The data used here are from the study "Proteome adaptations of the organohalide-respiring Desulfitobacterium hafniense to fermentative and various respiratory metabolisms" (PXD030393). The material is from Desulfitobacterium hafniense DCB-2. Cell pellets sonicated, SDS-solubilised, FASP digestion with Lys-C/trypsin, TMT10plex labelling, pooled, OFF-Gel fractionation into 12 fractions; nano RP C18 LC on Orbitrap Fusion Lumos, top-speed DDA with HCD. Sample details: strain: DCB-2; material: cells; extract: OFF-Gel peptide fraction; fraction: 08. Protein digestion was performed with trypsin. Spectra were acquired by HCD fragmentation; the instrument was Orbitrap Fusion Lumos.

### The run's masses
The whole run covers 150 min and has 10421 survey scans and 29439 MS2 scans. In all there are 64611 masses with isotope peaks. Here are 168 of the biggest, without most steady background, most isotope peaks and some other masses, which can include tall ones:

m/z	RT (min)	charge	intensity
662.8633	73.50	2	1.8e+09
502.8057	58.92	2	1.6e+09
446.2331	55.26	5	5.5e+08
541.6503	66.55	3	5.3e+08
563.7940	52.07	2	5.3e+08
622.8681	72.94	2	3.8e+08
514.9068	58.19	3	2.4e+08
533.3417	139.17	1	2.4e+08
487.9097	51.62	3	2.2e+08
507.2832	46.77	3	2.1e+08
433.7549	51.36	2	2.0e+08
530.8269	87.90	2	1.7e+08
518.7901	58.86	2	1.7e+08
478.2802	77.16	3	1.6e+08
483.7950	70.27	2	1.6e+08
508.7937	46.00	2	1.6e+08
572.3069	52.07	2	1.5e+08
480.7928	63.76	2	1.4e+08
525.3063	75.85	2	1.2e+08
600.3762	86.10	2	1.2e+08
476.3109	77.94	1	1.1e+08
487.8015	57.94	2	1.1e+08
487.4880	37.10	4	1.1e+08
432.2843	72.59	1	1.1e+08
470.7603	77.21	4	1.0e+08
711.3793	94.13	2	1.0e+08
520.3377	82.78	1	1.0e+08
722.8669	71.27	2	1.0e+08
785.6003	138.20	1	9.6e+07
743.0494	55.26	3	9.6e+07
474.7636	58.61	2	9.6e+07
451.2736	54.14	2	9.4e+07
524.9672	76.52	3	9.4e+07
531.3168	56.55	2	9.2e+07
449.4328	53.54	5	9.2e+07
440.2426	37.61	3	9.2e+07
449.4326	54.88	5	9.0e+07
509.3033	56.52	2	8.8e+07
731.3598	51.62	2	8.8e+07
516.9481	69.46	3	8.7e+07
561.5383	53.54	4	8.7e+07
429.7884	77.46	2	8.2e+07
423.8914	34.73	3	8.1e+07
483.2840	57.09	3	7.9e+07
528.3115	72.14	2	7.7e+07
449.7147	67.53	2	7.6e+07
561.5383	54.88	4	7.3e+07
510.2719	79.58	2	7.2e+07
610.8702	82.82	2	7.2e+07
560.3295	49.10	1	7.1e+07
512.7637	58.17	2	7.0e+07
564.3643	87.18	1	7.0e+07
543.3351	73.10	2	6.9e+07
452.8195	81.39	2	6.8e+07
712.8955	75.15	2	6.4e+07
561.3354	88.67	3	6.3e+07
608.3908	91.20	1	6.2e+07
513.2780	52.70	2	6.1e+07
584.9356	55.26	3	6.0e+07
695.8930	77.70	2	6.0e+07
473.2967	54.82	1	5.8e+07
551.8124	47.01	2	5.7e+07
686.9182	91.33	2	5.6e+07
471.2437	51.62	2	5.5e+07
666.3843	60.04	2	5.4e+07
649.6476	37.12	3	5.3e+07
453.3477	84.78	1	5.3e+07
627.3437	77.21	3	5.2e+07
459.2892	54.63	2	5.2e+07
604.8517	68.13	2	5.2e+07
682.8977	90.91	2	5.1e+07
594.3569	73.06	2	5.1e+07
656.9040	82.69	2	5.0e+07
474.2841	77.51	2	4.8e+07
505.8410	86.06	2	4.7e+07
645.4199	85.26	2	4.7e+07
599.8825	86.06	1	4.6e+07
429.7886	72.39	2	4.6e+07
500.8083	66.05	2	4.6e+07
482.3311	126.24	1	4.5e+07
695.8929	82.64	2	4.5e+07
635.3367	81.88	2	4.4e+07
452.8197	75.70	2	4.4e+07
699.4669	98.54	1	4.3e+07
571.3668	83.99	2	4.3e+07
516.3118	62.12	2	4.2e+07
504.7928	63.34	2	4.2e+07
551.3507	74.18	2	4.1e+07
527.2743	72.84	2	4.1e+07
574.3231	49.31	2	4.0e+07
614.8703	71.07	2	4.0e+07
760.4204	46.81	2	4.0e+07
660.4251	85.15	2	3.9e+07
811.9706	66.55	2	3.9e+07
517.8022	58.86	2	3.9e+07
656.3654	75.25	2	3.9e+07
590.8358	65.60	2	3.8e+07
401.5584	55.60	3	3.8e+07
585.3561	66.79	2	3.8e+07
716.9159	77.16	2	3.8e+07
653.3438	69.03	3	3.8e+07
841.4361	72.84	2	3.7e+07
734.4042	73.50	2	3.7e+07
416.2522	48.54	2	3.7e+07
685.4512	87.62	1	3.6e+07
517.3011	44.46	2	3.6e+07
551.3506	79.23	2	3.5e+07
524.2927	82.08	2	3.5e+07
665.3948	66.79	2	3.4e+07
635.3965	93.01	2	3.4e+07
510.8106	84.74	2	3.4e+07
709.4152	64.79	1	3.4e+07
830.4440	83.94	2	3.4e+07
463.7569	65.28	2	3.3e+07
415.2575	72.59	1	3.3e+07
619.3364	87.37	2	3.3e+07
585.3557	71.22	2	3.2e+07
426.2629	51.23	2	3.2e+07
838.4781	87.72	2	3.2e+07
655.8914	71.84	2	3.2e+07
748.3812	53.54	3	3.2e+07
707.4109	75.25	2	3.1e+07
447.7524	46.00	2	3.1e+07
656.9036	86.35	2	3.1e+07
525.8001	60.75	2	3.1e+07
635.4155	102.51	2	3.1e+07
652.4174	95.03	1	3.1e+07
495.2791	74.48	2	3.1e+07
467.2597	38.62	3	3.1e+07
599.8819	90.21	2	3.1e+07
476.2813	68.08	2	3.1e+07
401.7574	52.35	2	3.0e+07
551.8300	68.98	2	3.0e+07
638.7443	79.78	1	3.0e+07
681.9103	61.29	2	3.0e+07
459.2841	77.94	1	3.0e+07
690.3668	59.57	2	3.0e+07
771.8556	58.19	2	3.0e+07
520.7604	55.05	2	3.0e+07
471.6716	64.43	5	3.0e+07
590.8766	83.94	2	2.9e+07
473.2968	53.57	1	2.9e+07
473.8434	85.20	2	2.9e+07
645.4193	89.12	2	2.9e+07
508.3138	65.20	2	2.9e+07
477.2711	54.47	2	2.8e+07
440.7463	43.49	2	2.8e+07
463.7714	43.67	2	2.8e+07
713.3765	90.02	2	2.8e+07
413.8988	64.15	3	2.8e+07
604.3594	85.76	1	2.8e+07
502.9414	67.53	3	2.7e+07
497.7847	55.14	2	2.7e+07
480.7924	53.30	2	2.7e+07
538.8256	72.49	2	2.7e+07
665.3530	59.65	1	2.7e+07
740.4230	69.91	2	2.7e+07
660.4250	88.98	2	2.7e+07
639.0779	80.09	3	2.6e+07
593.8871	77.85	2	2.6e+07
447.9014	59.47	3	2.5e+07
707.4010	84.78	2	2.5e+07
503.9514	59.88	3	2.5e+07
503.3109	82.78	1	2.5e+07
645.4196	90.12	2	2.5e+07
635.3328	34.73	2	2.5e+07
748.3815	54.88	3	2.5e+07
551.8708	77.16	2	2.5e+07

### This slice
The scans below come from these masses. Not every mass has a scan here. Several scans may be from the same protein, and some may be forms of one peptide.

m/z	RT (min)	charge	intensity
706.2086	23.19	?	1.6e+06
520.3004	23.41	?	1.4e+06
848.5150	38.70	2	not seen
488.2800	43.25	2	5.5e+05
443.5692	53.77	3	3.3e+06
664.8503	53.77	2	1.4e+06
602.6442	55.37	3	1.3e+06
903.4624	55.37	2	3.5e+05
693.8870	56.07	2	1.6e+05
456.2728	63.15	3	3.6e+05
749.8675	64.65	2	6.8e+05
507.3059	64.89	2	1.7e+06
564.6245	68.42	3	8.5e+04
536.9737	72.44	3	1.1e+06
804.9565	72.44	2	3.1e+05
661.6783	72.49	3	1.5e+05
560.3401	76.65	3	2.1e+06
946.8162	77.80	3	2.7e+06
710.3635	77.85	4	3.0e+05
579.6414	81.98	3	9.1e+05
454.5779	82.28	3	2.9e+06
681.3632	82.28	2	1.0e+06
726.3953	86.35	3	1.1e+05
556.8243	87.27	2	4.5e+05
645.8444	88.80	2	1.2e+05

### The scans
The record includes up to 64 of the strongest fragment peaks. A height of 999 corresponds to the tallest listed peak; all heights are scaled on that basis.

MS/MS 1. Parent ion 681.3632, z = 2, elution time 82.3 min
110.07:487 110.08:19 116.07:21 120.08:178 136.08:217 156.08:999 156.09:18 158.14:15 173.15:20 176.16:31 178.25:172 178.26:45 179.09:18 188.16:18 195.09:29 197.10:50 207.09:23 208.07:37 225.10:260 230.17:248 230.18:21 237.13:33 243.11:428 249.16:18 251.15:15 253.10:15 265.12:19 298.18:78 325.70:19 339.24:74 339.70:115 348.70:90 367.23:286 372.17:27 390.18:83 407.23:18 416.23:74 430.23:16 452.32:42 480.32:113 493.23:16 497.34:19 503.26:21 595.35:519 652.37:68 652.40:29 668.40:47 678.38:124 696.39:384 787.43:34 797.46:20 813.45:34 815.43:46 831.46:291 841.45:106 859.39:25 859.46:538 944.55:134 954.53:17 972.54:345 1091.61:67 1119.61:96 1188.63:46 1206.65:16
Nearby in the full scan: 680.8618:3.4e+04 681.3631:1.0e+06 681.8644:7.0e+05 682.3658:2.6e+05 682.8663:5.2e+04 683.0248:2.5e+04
Peak annotations: {"156.08": "y1 +H", "243.11": "y2 +S", "390.18": "y3 +F", "503.26": "y4 +L", "367.23": "b1 +[TMT6plex]-H", "480.32": "b2 +L", "595.35": "b3 +D", "696.39": "b4 +T", "348.70": "b4^2+", "859.46": "b5 +Y", "430.23": "b5^2+", "972.54": "b6 +L", "1119.61": "b7 +F", "1206.65": "b8 +S", "225.10": "y2-H2O", "372.17": "y3-H2O", "678.38": "b4-H2O", "339.70": "b4-H2O^2+", "841.45": "b5-H2O", "954.53": "b6-H2O", "1188.63": "b8-H2O", "339.24": "a1", "452.32": "a2", "668.40": "a4", "831.46": "a5", "944.55": "a6", "1091.61": "a7", "237.13": "internal TY-CO", "265.12": "internal TY", "493.23": "internal LDTY", "110.07": "immonium H", "120.08": "immonium F", "136.08": "immonium Y", "230.17": "tag ion"}
Call: [TMT6plex]-HLDTYLFSH
ID confidence: high, 99%

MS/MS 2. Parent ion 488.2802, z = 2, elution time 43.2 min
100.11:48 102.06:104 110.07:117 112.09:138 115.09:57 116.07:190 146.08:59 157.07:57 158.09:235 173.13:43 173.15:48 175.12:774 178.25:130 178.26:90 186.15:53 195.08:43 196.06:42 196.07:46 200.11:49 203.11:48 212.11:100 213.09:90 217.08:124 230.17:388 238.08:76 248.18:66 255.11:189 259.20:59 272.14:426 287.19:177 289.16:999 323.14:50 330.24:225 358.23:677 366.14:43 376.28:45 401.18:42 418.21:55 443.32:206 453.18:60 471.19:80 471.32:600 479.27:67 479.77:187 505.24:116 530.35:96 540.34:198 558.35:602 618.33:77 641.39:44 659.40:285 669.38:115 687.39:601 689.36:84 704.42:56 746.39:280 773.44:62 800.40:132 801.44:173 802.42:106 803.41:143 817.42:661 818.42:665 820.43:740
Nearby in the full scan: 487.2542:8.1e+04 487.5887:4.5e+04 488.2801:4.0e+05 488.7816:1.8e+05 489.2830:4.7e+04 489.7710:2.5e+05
Peak annotations: {"175.12": "y1 +R", "289.16": "y2 +N", "418.21": "y3 +E", "505.24": "y4 +S", "618.33": "y5 +I", "689.36": "y6 +A", "287.19": "b1 +[TMT6plex]-G", "358.23": "b2 +A", "471.32": "b3 +I", "558.35": "b4 +S", "687.39": "b5 +E", "801.44": "b6 +N", "158.09": "y1-NH3", "272.14": "y2-NH3", "401.18": "y3-NH3", "540.34": "b4-H2O", "669.38": "b5-H2O", "259.20": "a1", "330.24": "a2", "443.32": "a3", "530.35": "a4", "659.40": "a5", "773.44": "a6", "479.27": "parent-H2O^2+", "479.77": "parent-NH3^2+", "217.08": "internal SE", "102.06": "immonium E", "112.09": "immonium R-NH3", "230.17": "tag ion"}
Call: [TMT6plex]-GAISENR
ID confidence: high, 99%

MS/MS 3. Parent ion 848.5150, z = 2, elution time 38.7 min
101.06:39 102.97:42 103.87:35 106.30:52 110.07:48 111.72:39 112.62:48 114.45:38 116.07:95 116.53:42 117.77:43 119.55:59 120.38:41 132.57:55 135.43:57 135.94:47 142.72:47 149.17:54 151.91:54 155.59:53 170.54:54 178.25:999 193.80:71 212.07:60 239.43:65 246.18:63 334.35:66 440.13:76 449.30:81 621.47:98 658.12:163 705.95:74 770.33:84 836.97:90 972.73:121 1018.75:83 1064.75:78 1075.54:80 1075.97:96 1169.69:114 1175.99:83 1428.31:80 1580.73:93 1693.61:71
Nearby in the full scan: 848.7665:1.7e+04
Peak annotations: none made
Call: none found

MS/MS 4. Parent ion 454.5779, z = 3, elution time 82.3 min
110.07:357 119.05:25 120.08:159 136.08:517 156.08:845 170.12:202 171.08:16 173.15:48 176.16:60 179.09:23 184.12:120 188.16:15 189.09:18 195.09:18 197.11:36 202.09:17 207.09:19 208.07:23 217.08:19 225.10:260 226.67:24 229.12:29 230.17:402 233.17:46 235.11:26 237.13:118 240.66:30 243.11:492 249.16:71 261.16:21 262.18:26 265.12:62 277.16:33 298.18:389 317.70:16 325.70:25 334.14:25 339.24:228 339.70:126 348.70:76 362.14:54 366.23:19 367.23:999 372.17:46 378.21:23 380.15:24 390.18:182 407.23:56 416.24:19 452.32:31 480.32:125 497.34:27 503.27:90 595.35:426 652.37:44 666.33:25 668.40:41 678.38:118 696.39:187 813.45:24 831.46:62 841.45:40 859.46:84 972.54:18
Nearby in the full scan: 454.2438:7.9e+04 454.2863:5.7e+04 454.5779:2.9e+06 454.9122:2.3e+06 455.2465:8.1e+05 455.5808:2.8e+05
The same neutral mass as scan 1, at another charge and at about the same time. Recurring here: scan 1's b4, b4^2+, b5, b6, y1, y2, y3 and y4.
Peak annotations: {"156.08": "y1 +H", "243.11": "y2 +S", "390.18": "y3 +F", "503.27": "y4 +L", "666.33": "y5 +Y", "367.23": "b1 +[TMT6plex]-H", "184.12": "b1^2+", "480.32": "b2 +L", "240.66": "b2^2+", "595.35": "b3 +D", "298.18": "b3^2+", "696.39": "b4 +T", "348.70": "b4^2+", "859.46": "b5 +Y", "972.54": "b6 +L", "225.10": "y2-H2O", "372.17": "y3-H2O", "678.38": "b4-H2O", "339.70": "b4-H2O^2+", "841.45": "b5-H2O", "339.24": "a1", "452.32": "a2", "668.40": "a4", "831.46": "a5", "189.09": "internal DT-CO", "217.08": "internal DT", "229.12": "internal LD", "233.17": "internal LF-CO", "235.11": "internal FS", "237.13": "internal TY-CO", "249.16": "internal YL-CO", "261.16": "internal LF", "265.12": "internal TY", "277.16": "internal YL", "362.14": "internal DTY-H2O", "378.21": "internal TYL", "380.15": "internal DTY", "110.07": "immonium H", "120.08": "immonium F", "136.08": "immonium Y", "230.17": "tag ion"}
Call: [TMT6plex]-HLDTYLFSH
ID confidence: high, 99%

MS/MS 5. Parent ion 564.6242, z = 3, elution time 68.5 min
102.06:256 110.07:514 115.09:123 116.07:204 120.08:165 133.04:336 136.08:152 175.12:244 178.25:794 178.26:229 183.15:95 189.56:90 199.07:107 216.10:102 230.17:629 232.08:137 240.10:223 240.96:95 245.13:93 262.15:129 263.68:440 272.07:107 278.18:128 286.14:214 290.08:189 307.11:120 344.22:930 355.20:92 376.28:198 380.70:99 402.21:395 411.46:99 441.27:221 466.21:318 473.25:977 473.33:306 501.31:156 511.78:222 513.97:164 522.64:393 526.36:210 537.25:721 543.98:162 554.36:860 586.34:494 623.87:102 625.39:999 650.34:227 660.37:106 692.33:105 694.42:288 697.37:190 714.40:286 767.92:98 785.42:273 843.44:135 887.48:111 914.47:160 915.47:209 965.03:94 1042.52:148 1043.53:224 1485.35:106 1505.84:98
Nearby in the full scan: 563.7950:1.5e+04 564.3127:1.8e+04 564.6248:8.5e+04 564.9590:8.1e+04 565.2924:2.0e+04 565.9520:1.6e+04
Peak annotations: {"175.12": "y1 +R", "262.15": "y2 +S", "466.21": "y4 +GM[Oxidation]", "537.25": "y5 +A", "650.34": "y6 +I", "344.22": "b1 +[TMT6plex]-N", "441.27": "b2 +P", "554.36": "b3 +I", "625.39": "b4 +A", "785.42": "b5 +C[Carbamidomethyl]", "914.47": "b6 +E", "1042.52": "b7 +Q", "245.13": "y2-NH3", "402.21": "y4-CH4SO", "473.25": "y5-CH4SO", "586.34": "y6-CH4SO", "714.40": "y7-CH4SO", "380.70": "y7-H2O^2+", "843.44": "y8-CH4SO", "526.36": "a3", "102.06": "immonium E", "133.04": "immonium C(cam)", "230.17": "tag ion"}
Call: [TMT6plex]-NPIAC[Carbamidomethyl]EQIAGM[Oxidation]SR
ID confidence: high, 99%

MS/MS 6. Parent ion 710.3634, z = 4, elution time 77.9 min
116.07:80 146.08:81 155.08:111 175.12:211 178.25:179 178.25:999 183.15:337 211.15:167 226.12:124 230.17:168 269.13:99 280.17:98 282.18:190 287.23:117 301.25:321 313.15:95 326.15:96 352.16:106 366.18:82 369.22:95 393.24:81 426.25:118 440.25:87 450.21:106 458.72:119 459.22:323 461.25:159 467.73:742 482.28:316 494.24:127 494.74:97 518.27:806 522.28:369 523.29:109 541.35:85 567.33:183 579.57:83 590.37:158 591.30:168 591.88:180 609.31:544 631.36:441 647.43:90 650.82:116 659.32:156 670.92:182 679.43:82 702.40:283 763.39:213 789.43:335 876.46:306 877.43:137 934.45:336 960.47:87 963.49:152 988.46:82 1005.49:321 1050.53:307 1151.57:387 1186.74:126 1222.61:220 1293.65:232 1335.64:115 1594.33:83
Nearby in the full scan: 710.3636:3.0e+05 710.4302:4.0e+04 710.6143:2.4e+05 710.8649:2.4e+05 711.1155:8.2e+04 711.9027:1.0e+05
Peak annotations: {"175.12": "y1 +R", "461.25": "y4 +ANT", "518.27": "y5 +G", "631.36": "y6 +L", "702.40": "y7 +A", "789.43": "y8 +S", "876.46": "y9 +S", "963.49": "y10 +S", "1050.53": "y11 +S", "1151.57": "y12 +T", "1222.61": "y13 +A", "1293.65": "y14 +A", "393.24": "b1 +[TMT6plex]-Y", "522.28": "b2 +E", "609.31": "b3 +S", "763.39": "b5 +PG", "877.43": "b6 +N", "934.45": "b7 +G", "1005.49": "b8 +A", "1335.64": "b12", "591.30": "b3-H2O", "988.46": "b8-NH3", "155.08": "internal PG", "183.15": "internal PI-CO", "211.15": "internal PI", "269.13": "internal PGN", "282.18": "internal PIA", "326.15": "internal PGNG", "369.22": "internal ASPI", "230.17": "tag ion"}
Call: [TMT6plex]-YESPGNGAATASPIAATSSSSALGANTR
ID confidence: low, 50%
Other candidates: [TMT6plex]-YESPGNGAATASPIAATSSSSAIGANTR (low, 50%)

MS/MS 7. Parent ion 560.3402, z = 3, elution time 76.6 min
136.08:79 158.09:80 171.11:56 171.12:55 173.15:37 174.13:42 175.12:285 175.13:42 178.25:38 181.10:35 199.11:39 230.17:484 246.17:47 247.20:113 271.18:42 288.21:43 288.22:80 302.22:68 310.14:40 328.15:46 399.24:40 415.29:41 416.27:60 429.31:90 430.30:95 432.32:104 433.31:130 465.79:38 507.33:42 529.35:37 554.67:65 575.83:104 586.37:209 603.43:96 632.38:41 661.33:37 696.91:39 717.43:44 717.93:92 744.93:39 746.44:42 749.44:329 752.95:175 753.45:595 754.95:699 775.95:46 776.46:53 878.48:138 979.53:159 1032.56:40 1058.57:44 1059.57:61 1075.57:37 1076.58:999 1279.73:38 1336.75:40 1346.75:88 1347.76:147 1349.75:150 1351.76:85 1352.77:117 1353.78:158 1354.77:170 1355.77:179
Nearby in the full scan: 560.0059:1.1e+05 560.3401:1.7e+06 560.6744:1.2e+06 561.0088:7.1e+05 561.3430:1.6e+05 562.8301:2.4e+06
Peak annotations: {"175.12": "y1 +R", "288.21": "y2 +L", "416.27": "y3 +Q", "529.35": "y4 +I", "586.37": "y5 +G", "749.44": "y6 +Y", "878.48": "y7 +E", "979.53": "y8 +T", "465.79": "b4^2+", "575.83": "b6^2+ +YG", "632.38": "b7^2+ +I", "752.95": "b9^2+ +QL", "158.09": "y1-NH3", "271.18": "y2-NH3", "399.24": "y3-NH3", "136.08": "immonium Y", "230.17": "tag ion"}
Call: [TMT6plex]-K[TMT6plex]P[Oxidation]TEYGIQLR
ID confidence: fairly high, 90%

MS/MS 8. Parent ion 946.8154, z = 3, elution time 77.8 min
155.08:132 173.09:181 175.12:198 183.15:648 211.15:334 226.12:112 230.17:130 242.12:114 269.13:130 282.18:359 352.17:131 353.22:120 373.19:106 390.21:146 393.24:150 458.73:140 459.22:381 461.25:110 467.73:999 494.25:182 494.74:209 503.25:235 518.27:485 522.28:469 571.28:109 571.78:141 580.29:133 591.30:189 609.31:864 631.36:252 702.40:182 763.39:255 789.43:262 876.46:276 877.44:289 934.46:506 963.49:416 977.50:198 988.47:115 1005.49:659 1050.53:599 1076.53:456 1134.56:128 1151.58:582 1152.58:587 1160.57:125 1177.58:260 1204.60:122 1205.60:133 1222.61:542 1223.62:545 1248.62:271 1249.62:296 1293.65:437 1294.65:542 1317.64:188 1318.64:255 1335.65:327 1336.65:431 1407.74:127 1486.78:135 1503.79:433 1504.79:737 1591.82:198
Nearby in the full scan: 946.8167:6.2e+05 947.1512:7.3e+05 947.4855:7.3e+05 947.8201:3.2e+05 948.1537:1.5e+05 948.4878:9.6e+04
Peak annotations: {"175.12": "y1 +R", "390.21": "y3 +NT", "461.25": "y4 +A", "518.27": "y5 +G", "631.36": "y6 +L", "702.40": "y7 +A", "789.43": "y8 +S", "876.46": "y9 +S", "963.49": "y10 +S", "1050.53": "y11 +S", "1151.58": "y12 +T", "1222.61": "y13 +A", "1293.65": "y14 +A", "1503.79": "y16 +PI", "1223.62": "y27^2+", "393.24": "b1 +[TMT6plex]-Y", "522.28": "b2 +E", "609.31": "b3 +S", "763.39": "b5 +PG", "877.44": "b6 +N", "934.46": "b7 +G", "1005.49": "b8 +A", "1076.53": "b9 +A", "1177.58": "b10 +T", "1248.62": "b11 +A", "1335.65": "b12 +S", "373.19": "y3-NH3", "1204.60": "y13-H2O", "591.30": "b3-H2O", "988.47": "b8-NH3", "1317.64": "b12-H2O", "977.50": "a8", "155.08": "internal PG", "173.09": "internal AT", "183.15": "internal PI-CO", "211.15": "internal PI", "242.12": "internal SPG", "269.13": "internal PGN", "282.18": "internal PIA", "353.22": "internal PIAA", "230.17": "tag ion", "1152.58": "y12 13C", "1205.60": "y13-H2O 13C", "1249.62": "b11 13C", "1294.65": "y14 13C", "1318.64": "b12-H2O 13C", "1336.65": "b12 13C", "1504.79": "y16 13C"}
Call: [TMT6plex]-YESPGNGAATASPIAATSSSSALGANTR
ID confidence: low, 50%
Other candidates: [TMT6plex]-YESPGNGAATASPIAATSSSSAIGANTR (low, 50%)

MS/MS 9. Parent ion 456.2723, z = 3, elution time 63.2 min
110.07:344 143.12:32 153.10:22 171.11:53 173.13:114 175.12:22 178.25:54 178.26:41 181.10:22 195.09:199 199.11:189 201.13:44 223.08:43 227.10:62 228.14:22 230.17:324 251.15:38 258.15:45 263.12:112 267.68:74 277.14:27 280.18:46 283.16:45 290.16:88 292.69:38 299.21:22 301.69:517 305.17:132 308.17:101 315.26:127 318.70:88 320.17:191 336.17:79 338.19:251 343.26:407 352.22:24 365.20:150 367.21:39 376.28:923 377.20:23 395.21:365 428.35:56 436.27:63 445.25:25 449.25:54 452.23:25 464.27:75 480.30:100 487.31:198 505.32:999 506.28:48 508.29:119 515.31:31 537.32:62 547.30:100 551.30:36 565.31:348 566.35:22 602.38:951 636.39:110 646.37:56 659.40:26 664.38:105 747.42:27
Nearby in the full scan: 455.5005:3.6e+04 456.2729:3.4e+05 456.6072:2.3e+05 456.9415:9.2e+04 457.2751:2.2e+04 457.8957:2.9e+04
Peak annotations: {"376.28": "y1 +K[TMT6plex]", "505.32": "y2 +E", "602.38": "y3 +P", "301.69": "y3^2+", "352.22": "y4^2+ +T", "201.13": "b2 +SL", "338.19": "b3 +H", "395.21": "b4 +G", "508.29": "b5 +I", "565.31": "b6 +G", "283.16": "b6^2+", "664.38": "b7 +V", "487.31": "y2-H2O", "292.69": "y3-H2O^2+", "320.17": "b3-H2O", "377.20": "b4-H2O", "547.30": "b6-H2O", "646.37": "b7-H2O", "747.42": "b8-H2O", "173.13": "a2", "367.21": "a4", "480.30": "a5", "537.32": "a6", "636.39": "a7", "143.12": "internal GI-CO", "171.11": "internal GI", "181.10": "internal TP-H2O", "195.09": "internal HG", "199.11": "internal TP", "227.10": "internal PE", "228.14": "internal GIG", "251.15": "internal LH", "258.15": "internal GVT", "308.17": "internal LHG", "365.20": "internal HGIG", "110.07": "immonium H", "230.17": "tag ion"}
Call: SLHGIGVTPEK[TMT6plex]
ID confidence: high, 99%

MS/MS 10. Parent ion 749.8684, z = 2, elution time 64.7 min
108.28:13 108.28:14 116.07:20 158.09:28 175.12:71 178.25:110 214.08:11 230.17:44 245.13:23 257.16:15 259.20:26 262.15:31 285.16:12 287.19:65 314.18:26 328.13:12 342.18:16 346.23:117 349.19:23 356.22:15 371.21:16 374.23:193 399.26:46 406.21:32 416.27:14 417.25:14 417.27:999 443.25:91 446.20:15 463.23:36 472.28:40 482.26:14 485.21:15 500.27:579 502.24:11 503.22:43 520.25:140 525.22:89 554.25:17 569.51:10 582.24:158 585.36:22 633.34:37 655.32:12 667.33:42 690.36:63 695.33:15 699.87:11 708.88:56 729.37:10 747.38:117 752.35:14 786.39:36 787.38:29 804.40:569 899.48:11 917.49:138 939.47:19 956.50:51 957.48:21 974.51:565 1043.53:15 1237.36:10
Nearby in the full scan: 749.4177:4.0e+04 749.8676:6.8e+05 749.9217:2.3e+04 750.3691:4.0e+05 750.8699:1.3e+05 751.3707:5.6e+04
Peak annotations: {"175.12": "y1 +R", "262.15": "y2 +S", "349.19": "y3 +S", "406.21": "y4 +G", "463.23": "y5 +G", "520.25": "y6 +G", "633.34": "y7 +I", "690.36": "y8 +G", "747.38": "y9 +G", "804.40": "y10 +G", "917.49": "y11 +I", "974.51": "y12 +G", "287.19": "b1 +[TMT6plex]-G", "374.23": "b2 +S", "525.22": "b3 +C[Trioxidation]", "582.24": "b4 +G", "695.33": "b5 +I", "752.35": "b6 +G", "158.09": "y1-NH3", "245.13": "y2-NH3", "446.20": "y5-NH3", "502.24": "y6-H2O", "503.22": "y6-NH3", "729.37": "y9-H2O", "786.39": "y10-H2O", "787.38": "y10-NH3", "899.48": "y11-H2O", "956.50": "y12-H2O", "957.48": "y12-NH3", "554.25": "y13-H2O^2+", "356.22": "b2-H2O", "259.20": "a1", "346.23": "a2", "667.33": "a5", "285.16": "internal GIGG", "230.17": "tag ion"}
Call: [TMT6plex]-GSC[Trioxidation]GIGGGIGGGSSR
ID confidence: fairly high, 90%

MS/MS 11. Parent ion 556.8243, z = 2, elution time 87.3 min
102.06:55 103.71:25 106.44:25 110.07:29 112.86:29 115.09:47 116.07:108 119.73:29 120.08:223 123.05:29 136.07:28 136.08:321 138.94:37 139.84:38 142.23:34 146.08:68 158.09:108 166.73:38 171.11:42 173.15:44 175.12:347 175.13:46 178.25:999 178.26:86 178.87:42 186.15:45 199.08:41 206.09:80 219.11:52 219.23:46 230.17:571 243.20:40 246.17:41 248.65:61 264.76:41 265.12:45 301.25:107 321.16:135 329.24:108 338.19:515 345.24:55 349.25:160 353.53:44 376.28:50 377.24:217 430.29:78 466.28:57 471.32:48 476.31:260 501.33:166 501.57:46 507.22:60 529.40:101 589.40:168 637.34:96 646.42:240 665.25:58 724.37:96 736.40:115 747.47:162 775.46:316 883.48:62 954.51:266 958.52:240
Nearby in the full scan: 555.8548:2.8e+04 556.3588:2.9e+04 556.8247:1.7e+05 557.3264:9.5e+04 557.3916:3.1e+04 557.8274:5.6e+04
Peak annotations: {"175.12": "y1 +R", "338.19": "y2 +Y", "637.34": "y5 +LGE", "736.40": "y6 +V", "377.24": "b1 +[TMT6plex]-F", "476.31": "b2 +V", "589.40": "b3 +L", "646.42": "b4 +G", "775.46": "b5 +E", "158.09": "y1-NH3", "321.16": "y2-NH3", "507.22": "y4-NH3", "349.25": "a1", "747.47": "a5", "171.11": "internal LG", "102.06": "immonium E", "120.08": "immonium F", "136.08": "immonium Y", "230.17": "tag ion"}
Call: [TMT6plex]-FVLGEYR
ID confidence: high, 98%

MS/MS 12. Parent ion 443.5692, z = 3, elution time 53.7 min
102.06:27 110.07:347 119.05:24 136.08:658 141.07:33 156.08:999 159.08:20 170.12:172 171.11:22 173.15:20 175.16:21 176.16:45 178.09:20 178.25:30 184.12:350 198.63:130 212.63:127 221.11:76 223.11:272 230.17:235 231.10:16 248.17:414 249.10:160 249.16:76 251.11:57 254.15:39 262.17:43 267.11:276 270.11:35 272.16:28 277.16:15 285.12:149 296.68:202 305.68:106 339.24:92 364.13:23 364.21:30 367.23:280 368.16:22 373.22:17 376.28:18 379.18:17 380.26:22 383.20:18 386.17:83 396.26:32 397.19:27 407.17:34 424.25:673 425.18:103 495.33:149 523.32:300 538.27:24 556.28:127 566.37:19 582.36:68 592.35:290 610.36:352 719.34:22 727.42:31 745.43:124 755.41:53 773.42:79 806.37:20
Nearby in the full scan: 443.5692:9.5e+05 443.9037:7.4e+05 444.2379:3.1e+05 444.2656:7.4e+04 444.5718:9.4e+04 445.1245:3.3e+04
Peak annotations: {"156.08": "y1 +H", "285.12": "y2 +E", "386.17": "y3 +T", "556.28": "y5 +IG", "719.34": "y6 +Y", "806.37": "y7 +S", "367.23": "b1 +[TMT6plex]-H", "184.12": "b1^2+", "424.25": "b2 +G", "212.63": "b2^2+", "523.32": "b3 +V", "262.17": "b3^2+", "610.36": "b4 +S", "305.68": "b4^2+", "773.42": "b5 +Y", "267.11": "y2-H2O", "368.16": "y3-H2O", "425.18": "y4-H2O", "538.27": "y5-H2O", "592.35": "b4-H2O", "296.68": "b4-H2O^2+", "755.41": "b5-H2O", "339.24": "a1", "396.26": "a2", "495.33": "a3", "582.36": "a4", "745.43": "a5", "141.07": "internal GT-H2O", "159.08": "internal GT", "171.11": "internal IG", "223.11": "internal SY-CO", "231.10": "internal TE", "249.16": "internal YI-CO", "251.11": "internal SY", "254.15": "internal IGT-H2O", "272.16": "internal IGT", "277.16": "internal YI", "102.06": "immonium E", "110.07": "immonium H", "136.08": "immonium Y", "230.17": "tag ion"}
Call: [TMT6plex]-HGVSYIGTEH
ID confidence: high, 99%

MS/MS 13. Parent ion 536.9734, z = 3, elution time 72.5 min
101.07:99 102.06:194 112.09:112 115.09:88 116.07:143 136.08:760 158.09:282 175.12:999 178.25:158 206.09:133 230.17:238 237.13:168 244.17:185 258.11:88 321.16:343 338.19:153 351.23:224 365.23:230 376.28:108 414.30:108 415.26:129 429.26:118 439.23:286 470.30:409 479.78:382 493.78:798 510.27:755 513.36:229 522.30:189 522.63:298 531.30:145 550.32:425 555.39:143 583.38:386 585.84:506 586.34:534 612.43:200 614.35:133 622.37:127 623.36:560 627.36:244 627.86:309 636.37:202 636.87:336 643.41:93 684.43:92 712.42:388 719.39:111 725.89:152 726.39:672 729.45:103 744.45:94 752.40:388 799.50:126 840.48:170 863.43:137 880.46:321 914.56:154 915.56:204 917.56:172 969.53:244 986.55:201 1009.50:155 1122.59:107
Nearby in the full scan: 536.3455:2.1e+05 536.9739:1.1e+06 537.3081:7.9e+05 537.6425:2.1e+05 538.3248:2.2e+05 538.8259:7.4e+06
Peak annotations: {"175.12": "y1 +R", "338.19": "y2 +Y", "439.23": "y3 +T", "510.27": "y4 +A", "623.36": "y5 +I", "752.40": "y6 +E", "880.46": "y7 +Q", "1009.50": "y8 +E", "1122.59": "y9 +L", "244.17": "b2^2+ +[TMT6plex]-TR", "729.45": "b4 +LE", "365.23": "b4^2+", "429.26": "b5^2+ +Q", "986.55": "b6 +E", "493.78": "b6^2+", "550.32": "b7^2+ +I", "585.84": "b8^2+ +A", "636.37": "b9^2+ +T", "158.09": "y1-NH3", "321.16": "y2-NH3", "863.43": "y7-NH3", "470.30": "b2-NH3", "583.38": "b3-NH3", "712.42": "b4-NH3", "840.48": "b5-NH3", "969.53": "b6-NH3", "627.36": "b9-H2O^2+", "531.30": "parent-NH3^3+", "258.11": "internal EQ", "101.07": "immonium Q", "102.06": "immonium E", "112.09": "immonium R-NH3", "136.08": "immonium Y", "230.17": "tag ion", "586.34": "b8^2+ 13C", "627.86": "b9-H2O^2+ 13C"}
Call: [TMT6plex]-TRLEQEIATYR
ID confidence: high, 99%

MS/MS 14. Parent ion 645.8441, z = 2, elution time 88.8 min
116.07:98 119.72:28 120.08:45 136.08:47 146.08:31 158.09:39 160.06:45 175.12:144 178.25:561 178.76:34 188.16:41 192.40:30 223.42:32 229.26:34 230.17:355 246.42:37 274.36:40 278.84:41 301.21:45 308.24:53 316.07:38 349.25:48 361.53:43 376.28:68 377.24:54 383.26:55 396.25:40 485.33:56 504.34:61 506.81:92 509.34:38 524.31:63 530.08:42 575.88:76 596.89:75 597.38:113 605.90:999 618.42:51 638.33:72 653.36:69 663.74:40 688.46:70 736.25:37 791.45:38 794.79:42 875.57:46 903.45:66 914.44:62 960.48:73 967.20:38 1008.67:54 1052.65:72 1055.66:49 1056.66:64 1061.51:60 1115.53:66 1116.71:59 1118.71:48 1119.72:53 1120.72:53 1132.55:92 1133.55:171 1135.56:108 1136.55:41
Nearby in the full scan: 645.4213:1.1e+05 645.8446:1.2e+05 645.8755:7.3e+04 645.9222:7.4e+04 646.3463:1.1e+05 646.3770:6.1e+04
Peak annotations: {"175.12": "y1 +R", "638.33": "y6", "914.44": "y8 +FE", "377.24": "b1 +[TMT6plex]-F", "524.31": "b2 +F", "653.36": "b3 +E", "903.45": "b5 +YS", "960.48": "b6 +G", "158.09": "y1-NH3", "349.25": "a1", "120.08": "immonium F", "136.08": "immonium Y", "230.17": "tag ion"}
Call: [TMT6plex]-FFEYSGVGR
ID confidence: fairly high, 90%

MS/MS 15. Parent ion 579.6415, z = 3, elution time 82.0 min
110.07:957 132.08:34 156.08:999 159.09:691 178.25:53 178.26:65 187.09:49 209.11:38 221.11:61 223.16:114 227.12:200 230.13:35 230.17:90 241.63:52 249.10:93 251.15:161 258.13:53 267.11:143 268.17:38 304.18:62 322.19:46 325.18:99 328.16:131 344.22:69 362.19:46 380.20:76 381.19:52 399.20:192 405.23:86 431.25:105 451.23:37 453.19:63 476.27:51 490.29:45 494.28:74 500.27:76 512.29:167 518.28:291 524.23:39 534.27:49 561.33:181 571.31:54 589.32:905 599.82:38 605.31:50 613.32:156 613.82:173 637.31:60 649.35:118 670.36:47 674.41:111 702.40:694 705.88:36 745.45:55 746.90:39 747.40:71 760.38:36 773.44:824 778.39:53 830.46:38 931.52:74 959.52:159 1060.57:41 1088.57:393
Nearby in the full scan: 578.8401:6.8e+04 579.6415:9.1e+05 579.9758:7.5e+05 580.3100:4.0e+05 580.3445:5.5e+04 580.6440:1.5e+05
Peak annotations: {"156.08": "y1 +H", "227.12": "y2 +A", "328.16": "y3 +T", "399.20": "y4 +A", "512.29": "y5 +L", "649.35": "y6 +H", "325.18": "y6^2+", "778.39": "y7 +E", "344.22": "b1 +[TMT6plex]-N", "431.25": "b2 +S", "518.28": "b3 +S", "589.32": "b4 +A", "702.40": "b5 +L", "773.44": "b6 +A", "959.52": "b7 +W", "1088.57": "b8 +E", "613.32": "b9^2+ +H", "209.11": "y2-H2O", "381.19": "y4-H2O", "494.28": "y5-H2O", "760.38": "y7-H2O", "500.27": "b3-H2O", "571.31": "b4-H2O", "746.90": "b12-H2O^2+", "490.29": "a3", "561.33": "a4", "674.41": "a5", "745.45": "a6", "931.52": "a7", "1060.57": "a8", "223.16": "internal HL-CO", "230.13": "internal AW-CO", "249.10": "internal EH-H2O", "251.15": "internal HL", "258.13": "internal AW", "267.11": "internal EH", "322.19": "internal HLA", "362.19": "internal EHL-H2O", "380.20": "internal EHL", "451.23": "internal EHLA", "453.19": "internal WEH", "524.23": "internal AWEH", "110.07": "immonium H", "159.09": "immonium W", "230.17": "tag ion", "613.82": "b9^2+ 13C"}
Call: [TMT6plex]-NSSALAWEHLATAH
ID confidence: high, 99%

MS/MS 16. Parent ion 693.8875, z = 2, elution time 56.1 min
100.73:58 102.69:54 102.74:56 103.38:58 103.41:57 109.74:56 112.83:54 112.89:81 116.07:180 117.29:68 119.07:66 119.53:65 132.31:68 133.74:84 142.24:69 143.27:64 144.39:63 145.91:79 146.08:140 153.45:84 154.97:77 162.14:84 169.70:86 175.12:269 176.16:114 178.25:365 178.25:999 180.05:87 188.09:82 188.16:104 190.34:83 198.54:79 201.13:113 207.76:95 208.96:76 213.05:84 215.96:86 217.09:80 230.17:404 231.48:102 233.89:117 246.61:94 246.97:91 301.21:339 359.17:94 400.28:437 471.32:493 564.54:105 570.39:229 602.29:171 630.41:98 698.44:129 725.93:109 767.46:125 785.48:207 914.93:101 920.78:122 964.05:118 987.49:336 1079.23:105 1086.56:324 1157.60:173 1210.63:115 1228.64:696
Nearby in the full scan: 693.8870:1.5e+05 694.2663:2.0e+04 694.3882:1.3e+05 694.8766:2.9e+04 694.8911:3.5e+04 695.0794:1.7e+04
Peak annotations: {"175.12": "y1 +R", "602.29": "y6", "987.49": "y10", "1086.56": "y11 +V", "301.21": "b1 +[TMT6plex]-A", "400.28": "b2 +V", "471.32": "b3 +A", "570.39": "b4 +V", "698.44": "b5 +Q", "785.48": "b6 +S", "230.17": "tag ion"}
Call: [TMT6plex]-AVAVQSPGSGER
ID confidence: high, 99%

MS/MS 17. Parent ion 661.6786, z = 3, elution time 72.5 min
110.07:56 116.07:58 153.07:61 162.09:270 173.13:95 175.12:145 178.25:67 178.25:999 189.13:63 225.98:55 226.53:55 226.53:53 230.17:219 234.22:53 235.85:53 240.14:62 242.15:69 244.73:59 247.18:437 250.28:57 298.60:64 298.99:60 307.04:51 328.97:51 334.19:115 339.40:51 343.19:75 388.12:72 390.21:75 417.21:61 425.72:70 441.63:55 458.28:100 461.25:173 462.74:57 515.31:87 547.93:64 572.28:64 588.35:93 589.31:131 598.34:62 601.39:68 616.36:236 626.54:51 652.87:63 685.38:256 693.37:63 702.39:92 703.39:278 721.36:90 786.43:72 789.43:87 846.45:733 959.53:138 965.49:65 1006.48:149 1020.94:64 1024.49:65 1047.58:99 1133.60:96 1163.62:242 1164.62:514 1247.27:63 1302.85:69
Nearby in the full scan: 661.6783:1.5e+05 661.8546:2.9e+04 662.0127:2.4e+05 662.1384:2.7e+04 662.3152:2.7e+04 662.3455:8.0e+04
Peak annotations: {"175.12": "y1 +R", "390.21": "y3 +TN", "461.25": "y4 +A", "589.31": "y5 +Q", "702.39": "y6 +I", "789.43": "y7 +S", "846.45": "y8 +G", "959.53": "y9 +I", "1133.60": "y11 +SS", "458.28": "b2 +[TMT6plex]-ID", "515.31": "b3 +G", "616.36": "b4 +T", "703.39": "b5 +S", "1024.49": "b8 +M[Oxidation]SS", "572.28": "y5-NH3", "598.34": "b4-H2O", "685.38": "b5-H2O", "786.43": "b6-CH4SO", "1006.48": "b8-H2O", "230.17": "tag ion"}
Call: [TMT6plex]-IDGTSM[Oxidation]SSIGSIQATNR
ID confidence: high, 99%

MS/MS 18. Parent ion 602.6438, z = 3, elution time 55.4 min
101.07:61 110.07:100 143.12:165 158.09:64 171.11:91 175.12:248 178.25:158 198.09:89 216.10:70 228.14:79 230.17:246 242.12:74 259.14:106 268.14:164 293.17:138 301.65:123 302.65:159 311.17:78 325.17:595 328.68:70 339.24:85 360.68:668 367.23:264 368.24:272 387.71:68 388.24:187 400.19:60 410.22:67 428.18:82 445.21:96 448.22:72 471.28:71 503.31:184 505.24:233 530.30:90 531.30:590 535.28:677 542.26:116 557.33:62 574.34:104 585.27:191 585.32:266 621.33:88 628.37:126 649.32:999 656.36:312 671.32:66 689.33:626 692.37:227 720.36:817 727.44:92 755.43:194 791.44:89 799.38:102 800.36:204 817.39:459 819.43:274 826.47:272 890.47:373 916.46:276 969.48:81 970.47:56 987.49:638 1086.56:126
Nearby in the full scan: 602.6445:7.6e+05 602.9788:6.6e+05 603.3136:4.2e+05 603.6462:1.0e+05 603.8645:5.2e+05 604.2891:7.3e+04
Compared with scan 16, this peptide measures about 419.15 Da heavier. Shared peaks include that scan's y1, y10 and y11. Shifted by that mass: scan 16's b1 to 720.36 (b5 here), b2 to 819.43 (b6 here), b3 to 890.47 (b7 here).
Peak annotations: {"175.12": "y1 +R", "448.22": "y4 +SGE", "505.24": "y5 +G", "301.65": "y6^2+ +P", "689.33": "y7 +S", "817.39": "y8 +Q", "916.46": "y9 +V", "987.49": "y10 +A", "1086.56": "y11 +V", "388.24": "b2 +[TMT6plex]-GT", "535.28": "b3 +M[Oxidation]", "649.32": "b4 +N", "720.36": "b5 +A", "819.43": "b6 +V", "890.47": "b7 +A", "158.09": "y1-NH3", "216.10": "y4-NH3^2+", "585.27": "y6-NH3", "671.32": "y7-H2O", "799.38": "y8-H2O", "800.36": "y8-NH3", "400.19": "y8-H2O^2+", "969.48": "y10-H2O", "970.47": "y10-NH3", "471.28": "b3-CH4SO", "585.32": "b4-CH4SO", "656.36": "b5-CH4SO", "755.43": "b6-CH4SO", "826.47": "b7-CH4SO", "621.33": "a4", "692.37": "a5", "791.44": "a6", "143.12": "internal AV-CO", "171.11": "internal AV", "228.14": "internal VQ", "242.12": "internal SPG", "428.18": "internal PGSGE", "101.07": "immonium Q", "230.17": "tag ion"}
Call: [TMT6plex]-GTM[Oxidation]NAVAVQSPGSGER
ID confidence: high, 99%

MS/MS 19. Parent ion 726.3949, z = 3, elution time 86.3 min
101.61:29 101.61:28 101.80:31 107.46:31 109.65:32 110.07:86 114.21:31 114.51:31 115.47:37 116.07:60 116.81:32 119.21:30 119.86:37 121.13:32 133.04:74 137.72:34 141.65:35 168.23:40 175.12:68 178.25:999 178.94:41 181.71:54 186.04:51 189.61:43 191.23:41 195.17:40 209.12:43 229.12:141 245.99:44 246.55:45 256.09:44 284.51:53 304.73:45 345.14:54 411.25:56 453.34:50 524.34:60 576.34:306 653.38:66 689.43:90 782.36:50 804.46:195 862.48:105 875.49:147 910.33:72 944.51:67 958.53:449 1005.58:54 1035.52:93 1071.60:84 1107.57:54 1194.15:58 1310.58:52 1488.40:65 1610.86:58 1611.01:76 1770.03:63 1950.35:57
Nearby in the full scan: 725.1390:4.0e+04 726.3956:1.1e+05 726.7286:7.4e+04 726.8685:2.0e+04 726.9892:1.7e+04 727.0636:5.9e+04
Peak annotations: {"175.12": "y1 +R", "411.25": "y3 +VH", "524.34": "y4 +L", "653.38": "y5 +E", "958.53": "y8 +PAH", "576.34": "b3 +[TMT6plex]-FAQ", "689.43": "b4 +L", "804.46": "b5 +D", "875.49": "b6 +A", "1035.52": "b7 +C[Carbamidomethyl]", "110.07": "immonium H", "133.04": "immonium C(cam)"}
Call: [TMT6plex]-FAQLDAC[Carbamidomethyl]ALPAHELVHR
ID confidence: high, 99%

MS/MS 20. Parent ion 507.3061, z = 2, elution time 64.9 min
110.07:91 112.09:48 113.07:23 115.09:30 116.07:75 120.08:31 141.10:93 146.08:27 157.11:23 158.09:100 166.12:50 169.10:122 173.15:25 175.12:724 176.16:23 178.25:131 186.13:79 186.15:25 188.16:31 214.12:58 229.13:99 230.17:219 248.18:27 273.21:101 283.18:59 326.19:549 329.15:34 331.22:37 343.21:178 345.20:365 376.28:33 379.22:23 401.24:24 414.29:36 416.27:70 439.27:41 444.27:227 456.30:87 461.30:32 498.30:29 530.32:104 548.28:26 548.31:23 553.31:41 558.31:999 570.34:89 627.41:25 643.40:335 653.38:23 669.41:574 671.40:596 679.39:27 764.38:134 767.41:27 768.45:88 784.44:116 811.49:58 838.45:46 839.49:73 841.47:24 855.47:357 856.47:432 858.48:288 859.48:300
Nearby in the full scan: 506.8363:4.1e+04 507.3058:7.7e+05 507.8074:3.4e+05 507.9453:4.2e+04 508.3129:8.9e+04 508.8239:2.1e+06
Peak annotations: {"175.12": "y1 +R", "343.21": "y3 +PA", "456.30": "y4 +L", "570.34": "y5 +N", "669.41": "y6 +V", "345.20": "b1 +[TMT6plex]-D", "444.27": "b2 +V", "558.31": "b3 +N", "671.40": "b4 +L", "768.45": "b5 +P", "839.49": "b6 +A", "157.11": "y1-H2O", "158.09": "y1-NH3", "229.13": "y2-NH3", "326.19": "y3-NH3", "439.27": "y4-NH3", "553.31": "y5-NH3", "653.38": "b4-H2O", "416.27": "a2", "530.32": "a3", "643.40": "a4", "811.49": "a6", "498.30": "parent-H2O^2+", "141.10": "internal PA-CO", "169.10": "internal PA", "186.13": "internal VN-CO", "214.12": "internal VN", "112.09": "immonium R-NH3", "230.17": "tag ion"}
Call: [TMT6plex]-DVNLPAR
ID confidence: high, 99%

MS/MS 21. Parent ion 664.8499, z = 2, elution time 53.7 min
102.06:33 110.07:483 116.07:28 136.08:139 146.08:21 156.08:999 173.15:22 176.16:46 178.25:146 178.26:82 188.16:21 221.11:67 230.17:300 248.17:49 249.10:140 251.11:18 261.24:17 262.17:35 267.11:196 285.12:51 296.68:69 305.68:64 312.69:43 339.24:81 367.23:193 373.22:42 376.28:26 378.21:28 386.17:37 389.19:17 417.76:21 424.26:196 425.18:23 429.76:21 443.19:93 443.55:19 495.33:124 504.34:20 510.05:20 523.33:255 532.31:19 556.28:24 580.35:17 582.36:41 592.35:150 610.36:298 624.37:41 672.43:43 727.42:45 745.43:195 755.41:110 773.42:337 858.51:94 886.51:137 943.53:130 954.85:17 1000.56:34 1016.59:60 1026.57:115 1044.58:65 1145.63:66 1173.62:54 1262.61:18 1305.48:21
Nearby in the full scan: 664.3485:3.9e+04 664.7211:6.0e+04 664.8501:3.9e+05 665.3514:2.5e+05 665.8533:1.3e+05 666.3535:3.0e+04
Same neutral mass as scan 12, in a different charge state and at about the same time. Shared peaks include that scan's b2, b3, b4, b5, y1, y2, y3 and y5.
Peak annotations: {"156.08": "y1 +H", "285.12": "y2 +E", "386.17": "y3 +T", "443.19": "y4 +G", "556.28": "y5 +I", "367.23": "b1 +[TMT6plex]-H", "424.26": "b2 +G", "523.33": "b3 +V", "610.36": "b4 +S", "773.42": "b5 +Y", "886.51": "b6 +I", "943.53": "b7 +G", "1044.58": "b8 +T", "1173.62": "b9 +E", "267.11": "y2-H2O", "425.18": "y4-H2O", "592.35": "b4-H2O", "755.41": "b5-H2O", "378.21": "b5-H2O^2+", "1026.57": "b8-H2O", "339.24": "a1", "495.33": "a3", "582.36": "a4", "745.43": "a5", "858.51": "a6", "1016.59": "a8", "1145.63": "a9", "251.11": "internal SY", "102.06": "immonium E", "110.07": "immonium H", "136.08": "immonium Y", "230.17": "tag ion"}
Call: [TMT6plex]-HGVSYIGTEH
ID confidence: high, 99%

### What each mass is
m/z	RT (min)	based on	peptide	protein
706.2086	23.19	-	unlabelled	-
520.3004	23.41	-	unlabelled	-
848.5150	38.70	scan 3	unlabelled	-
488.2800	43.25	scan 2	[TMT6plex]-GAISENR	Extracellular solute-binding protein family 1 (B8FVE4)
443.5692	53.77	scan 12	[TMT6plex]-HGVSYIGTEH	ATPase AAA-2 domain protein (B8G1T3)
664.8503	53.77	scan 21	[TMT6plex]-HGVSYIGTEH	ATPase AAA-2 domain protein (B8G1T3)
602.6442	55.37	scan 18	[TMT6plex]-GTM[Oxidation]NAVAVQSPGSGER	60 kDa chaperonin (B8FVZ7)
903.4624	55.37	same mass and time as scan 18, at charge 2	[TMT6plex]-GTM[Oxidation]NAVAVQSPGSGER	60 kDa chaperonin (B8FVZ7)
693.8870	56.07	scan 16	[TMT6plex]-AVAVQSPGSGER	60 kDa chaperonin (B8FVZ7)
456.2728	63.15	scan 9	SLHGIGVTPEK[TMT6plex]	ATPase AAA-2 domain protein (B8G1T3)
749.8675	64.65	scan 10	[TMT6plex]-GSC[Trioxidation]GIGGGIGGGSSR	KRT16 of Homo sapiens (or a close relative), a contaminant
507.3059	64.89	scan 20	[TMT6plex]-DVNLPAR	GCN5-related N-acetyltransferase (B8FXB2)
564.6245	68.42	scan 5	[TMT6plex]-NPIAC[Carbamidomethyl]EQIAGM[Oxidation]SR	Adenylosuccinate lyase (B8G0I6)
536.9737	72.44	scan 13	[TMT6plex]-TRLEQEIATYR	KRT16 of Homo sapiens (or a close relative), a contaminant
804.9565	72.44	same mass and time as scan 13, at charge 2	[TMT6plex]-TRLEQEIATYR	KRT16 of Homo sapiens (or a close relative), a contaminant
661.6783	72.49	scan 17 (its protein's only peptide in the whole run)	[TMT6plex]-IDGTSM[Oxidation]SSIGSIQATNR	Negative regulator of flagellin synthesis (B8FTW2) (rests on one peptide)
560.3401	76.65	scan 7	[TMT6plex]-K[TMT6plex]P[Oxidation]TEYGIQLR	rpsD
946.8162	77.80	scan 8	[TMT6plex]-YESPGNGAATASPIAATSSSSALGANTR (I or L uncertain)	Stage 0 sporulation protein A homolog (B8FQ38)
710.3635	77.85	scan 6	[TMT6plex]-YESPGNGAATASPIAATSSSSALGANTR (I or L uncertain)	Stage 0 sporulation protein A homolog (B8FQ38)
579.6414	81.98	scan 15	[TMT6plex]-NSSALAWEHLATAH	uroporphyrinogen-III C-methyltransferase (B8G2M1)
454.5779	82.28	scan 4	[TMT6plex]-HLDTYLFSH	pPIWI-RE three-gene island domain-containing protein (B8FVS5)
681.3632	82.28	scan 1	[TMT6plex]-HLDTYLFSH	pPIWI-RE three-gene island domain-containing protein (B8FVS5)
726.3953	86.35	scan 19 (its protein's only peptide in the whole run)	[TMT6plex]-FAQLDAC[Carbamidomethyl]ALPAHELVHR	trpA (rests on one peptide)
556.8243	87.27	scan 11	[TMT6plex]-FVLGEYR	GCN5-related N-acetyltransferase (B8FXB2)
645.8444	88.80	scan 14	[TMT6plex]-FFEYSGVGR	pPIWI-RE three-gene island domain-containing protein (B8FVS5)

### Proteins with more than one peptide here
- Scans 1, 4 and 14: 2 peptides of pPIWI-RE three-gene island domain-containing protein (Dhaf_0646, B8FVS5). These scans cover residues 304-312 and 668-676 of its 1025 residues.
- Scans 9, 12 and 21: 2 peptides of ATPase AAA-2 domain protein (Dhaf_0389, B8G1T3). These scans cover residues 48-58 and 97-106 of its 826 residues.
- Scans 10 and 13: 2 peptides of Keratin, type I cytoskeletal 16 (KRT16, P08779, Homo sapiens), a common contaminant. These scans cover residues 16-30 and 408-418 of its 473 residues.
- Scans 11 and 20: 2 peptides of GCN5-related N-acetyltransferase (Dhaf_2807, B8FXB2). These scans cover residues 79-85 and 155-161 of its 185 residues.
- Scans 16 and 18: 2 peptides of 60 kDa chaperonin (Dhaf_0719, B8FVZ7). These scans cover residues 267-282 of its 523 residues.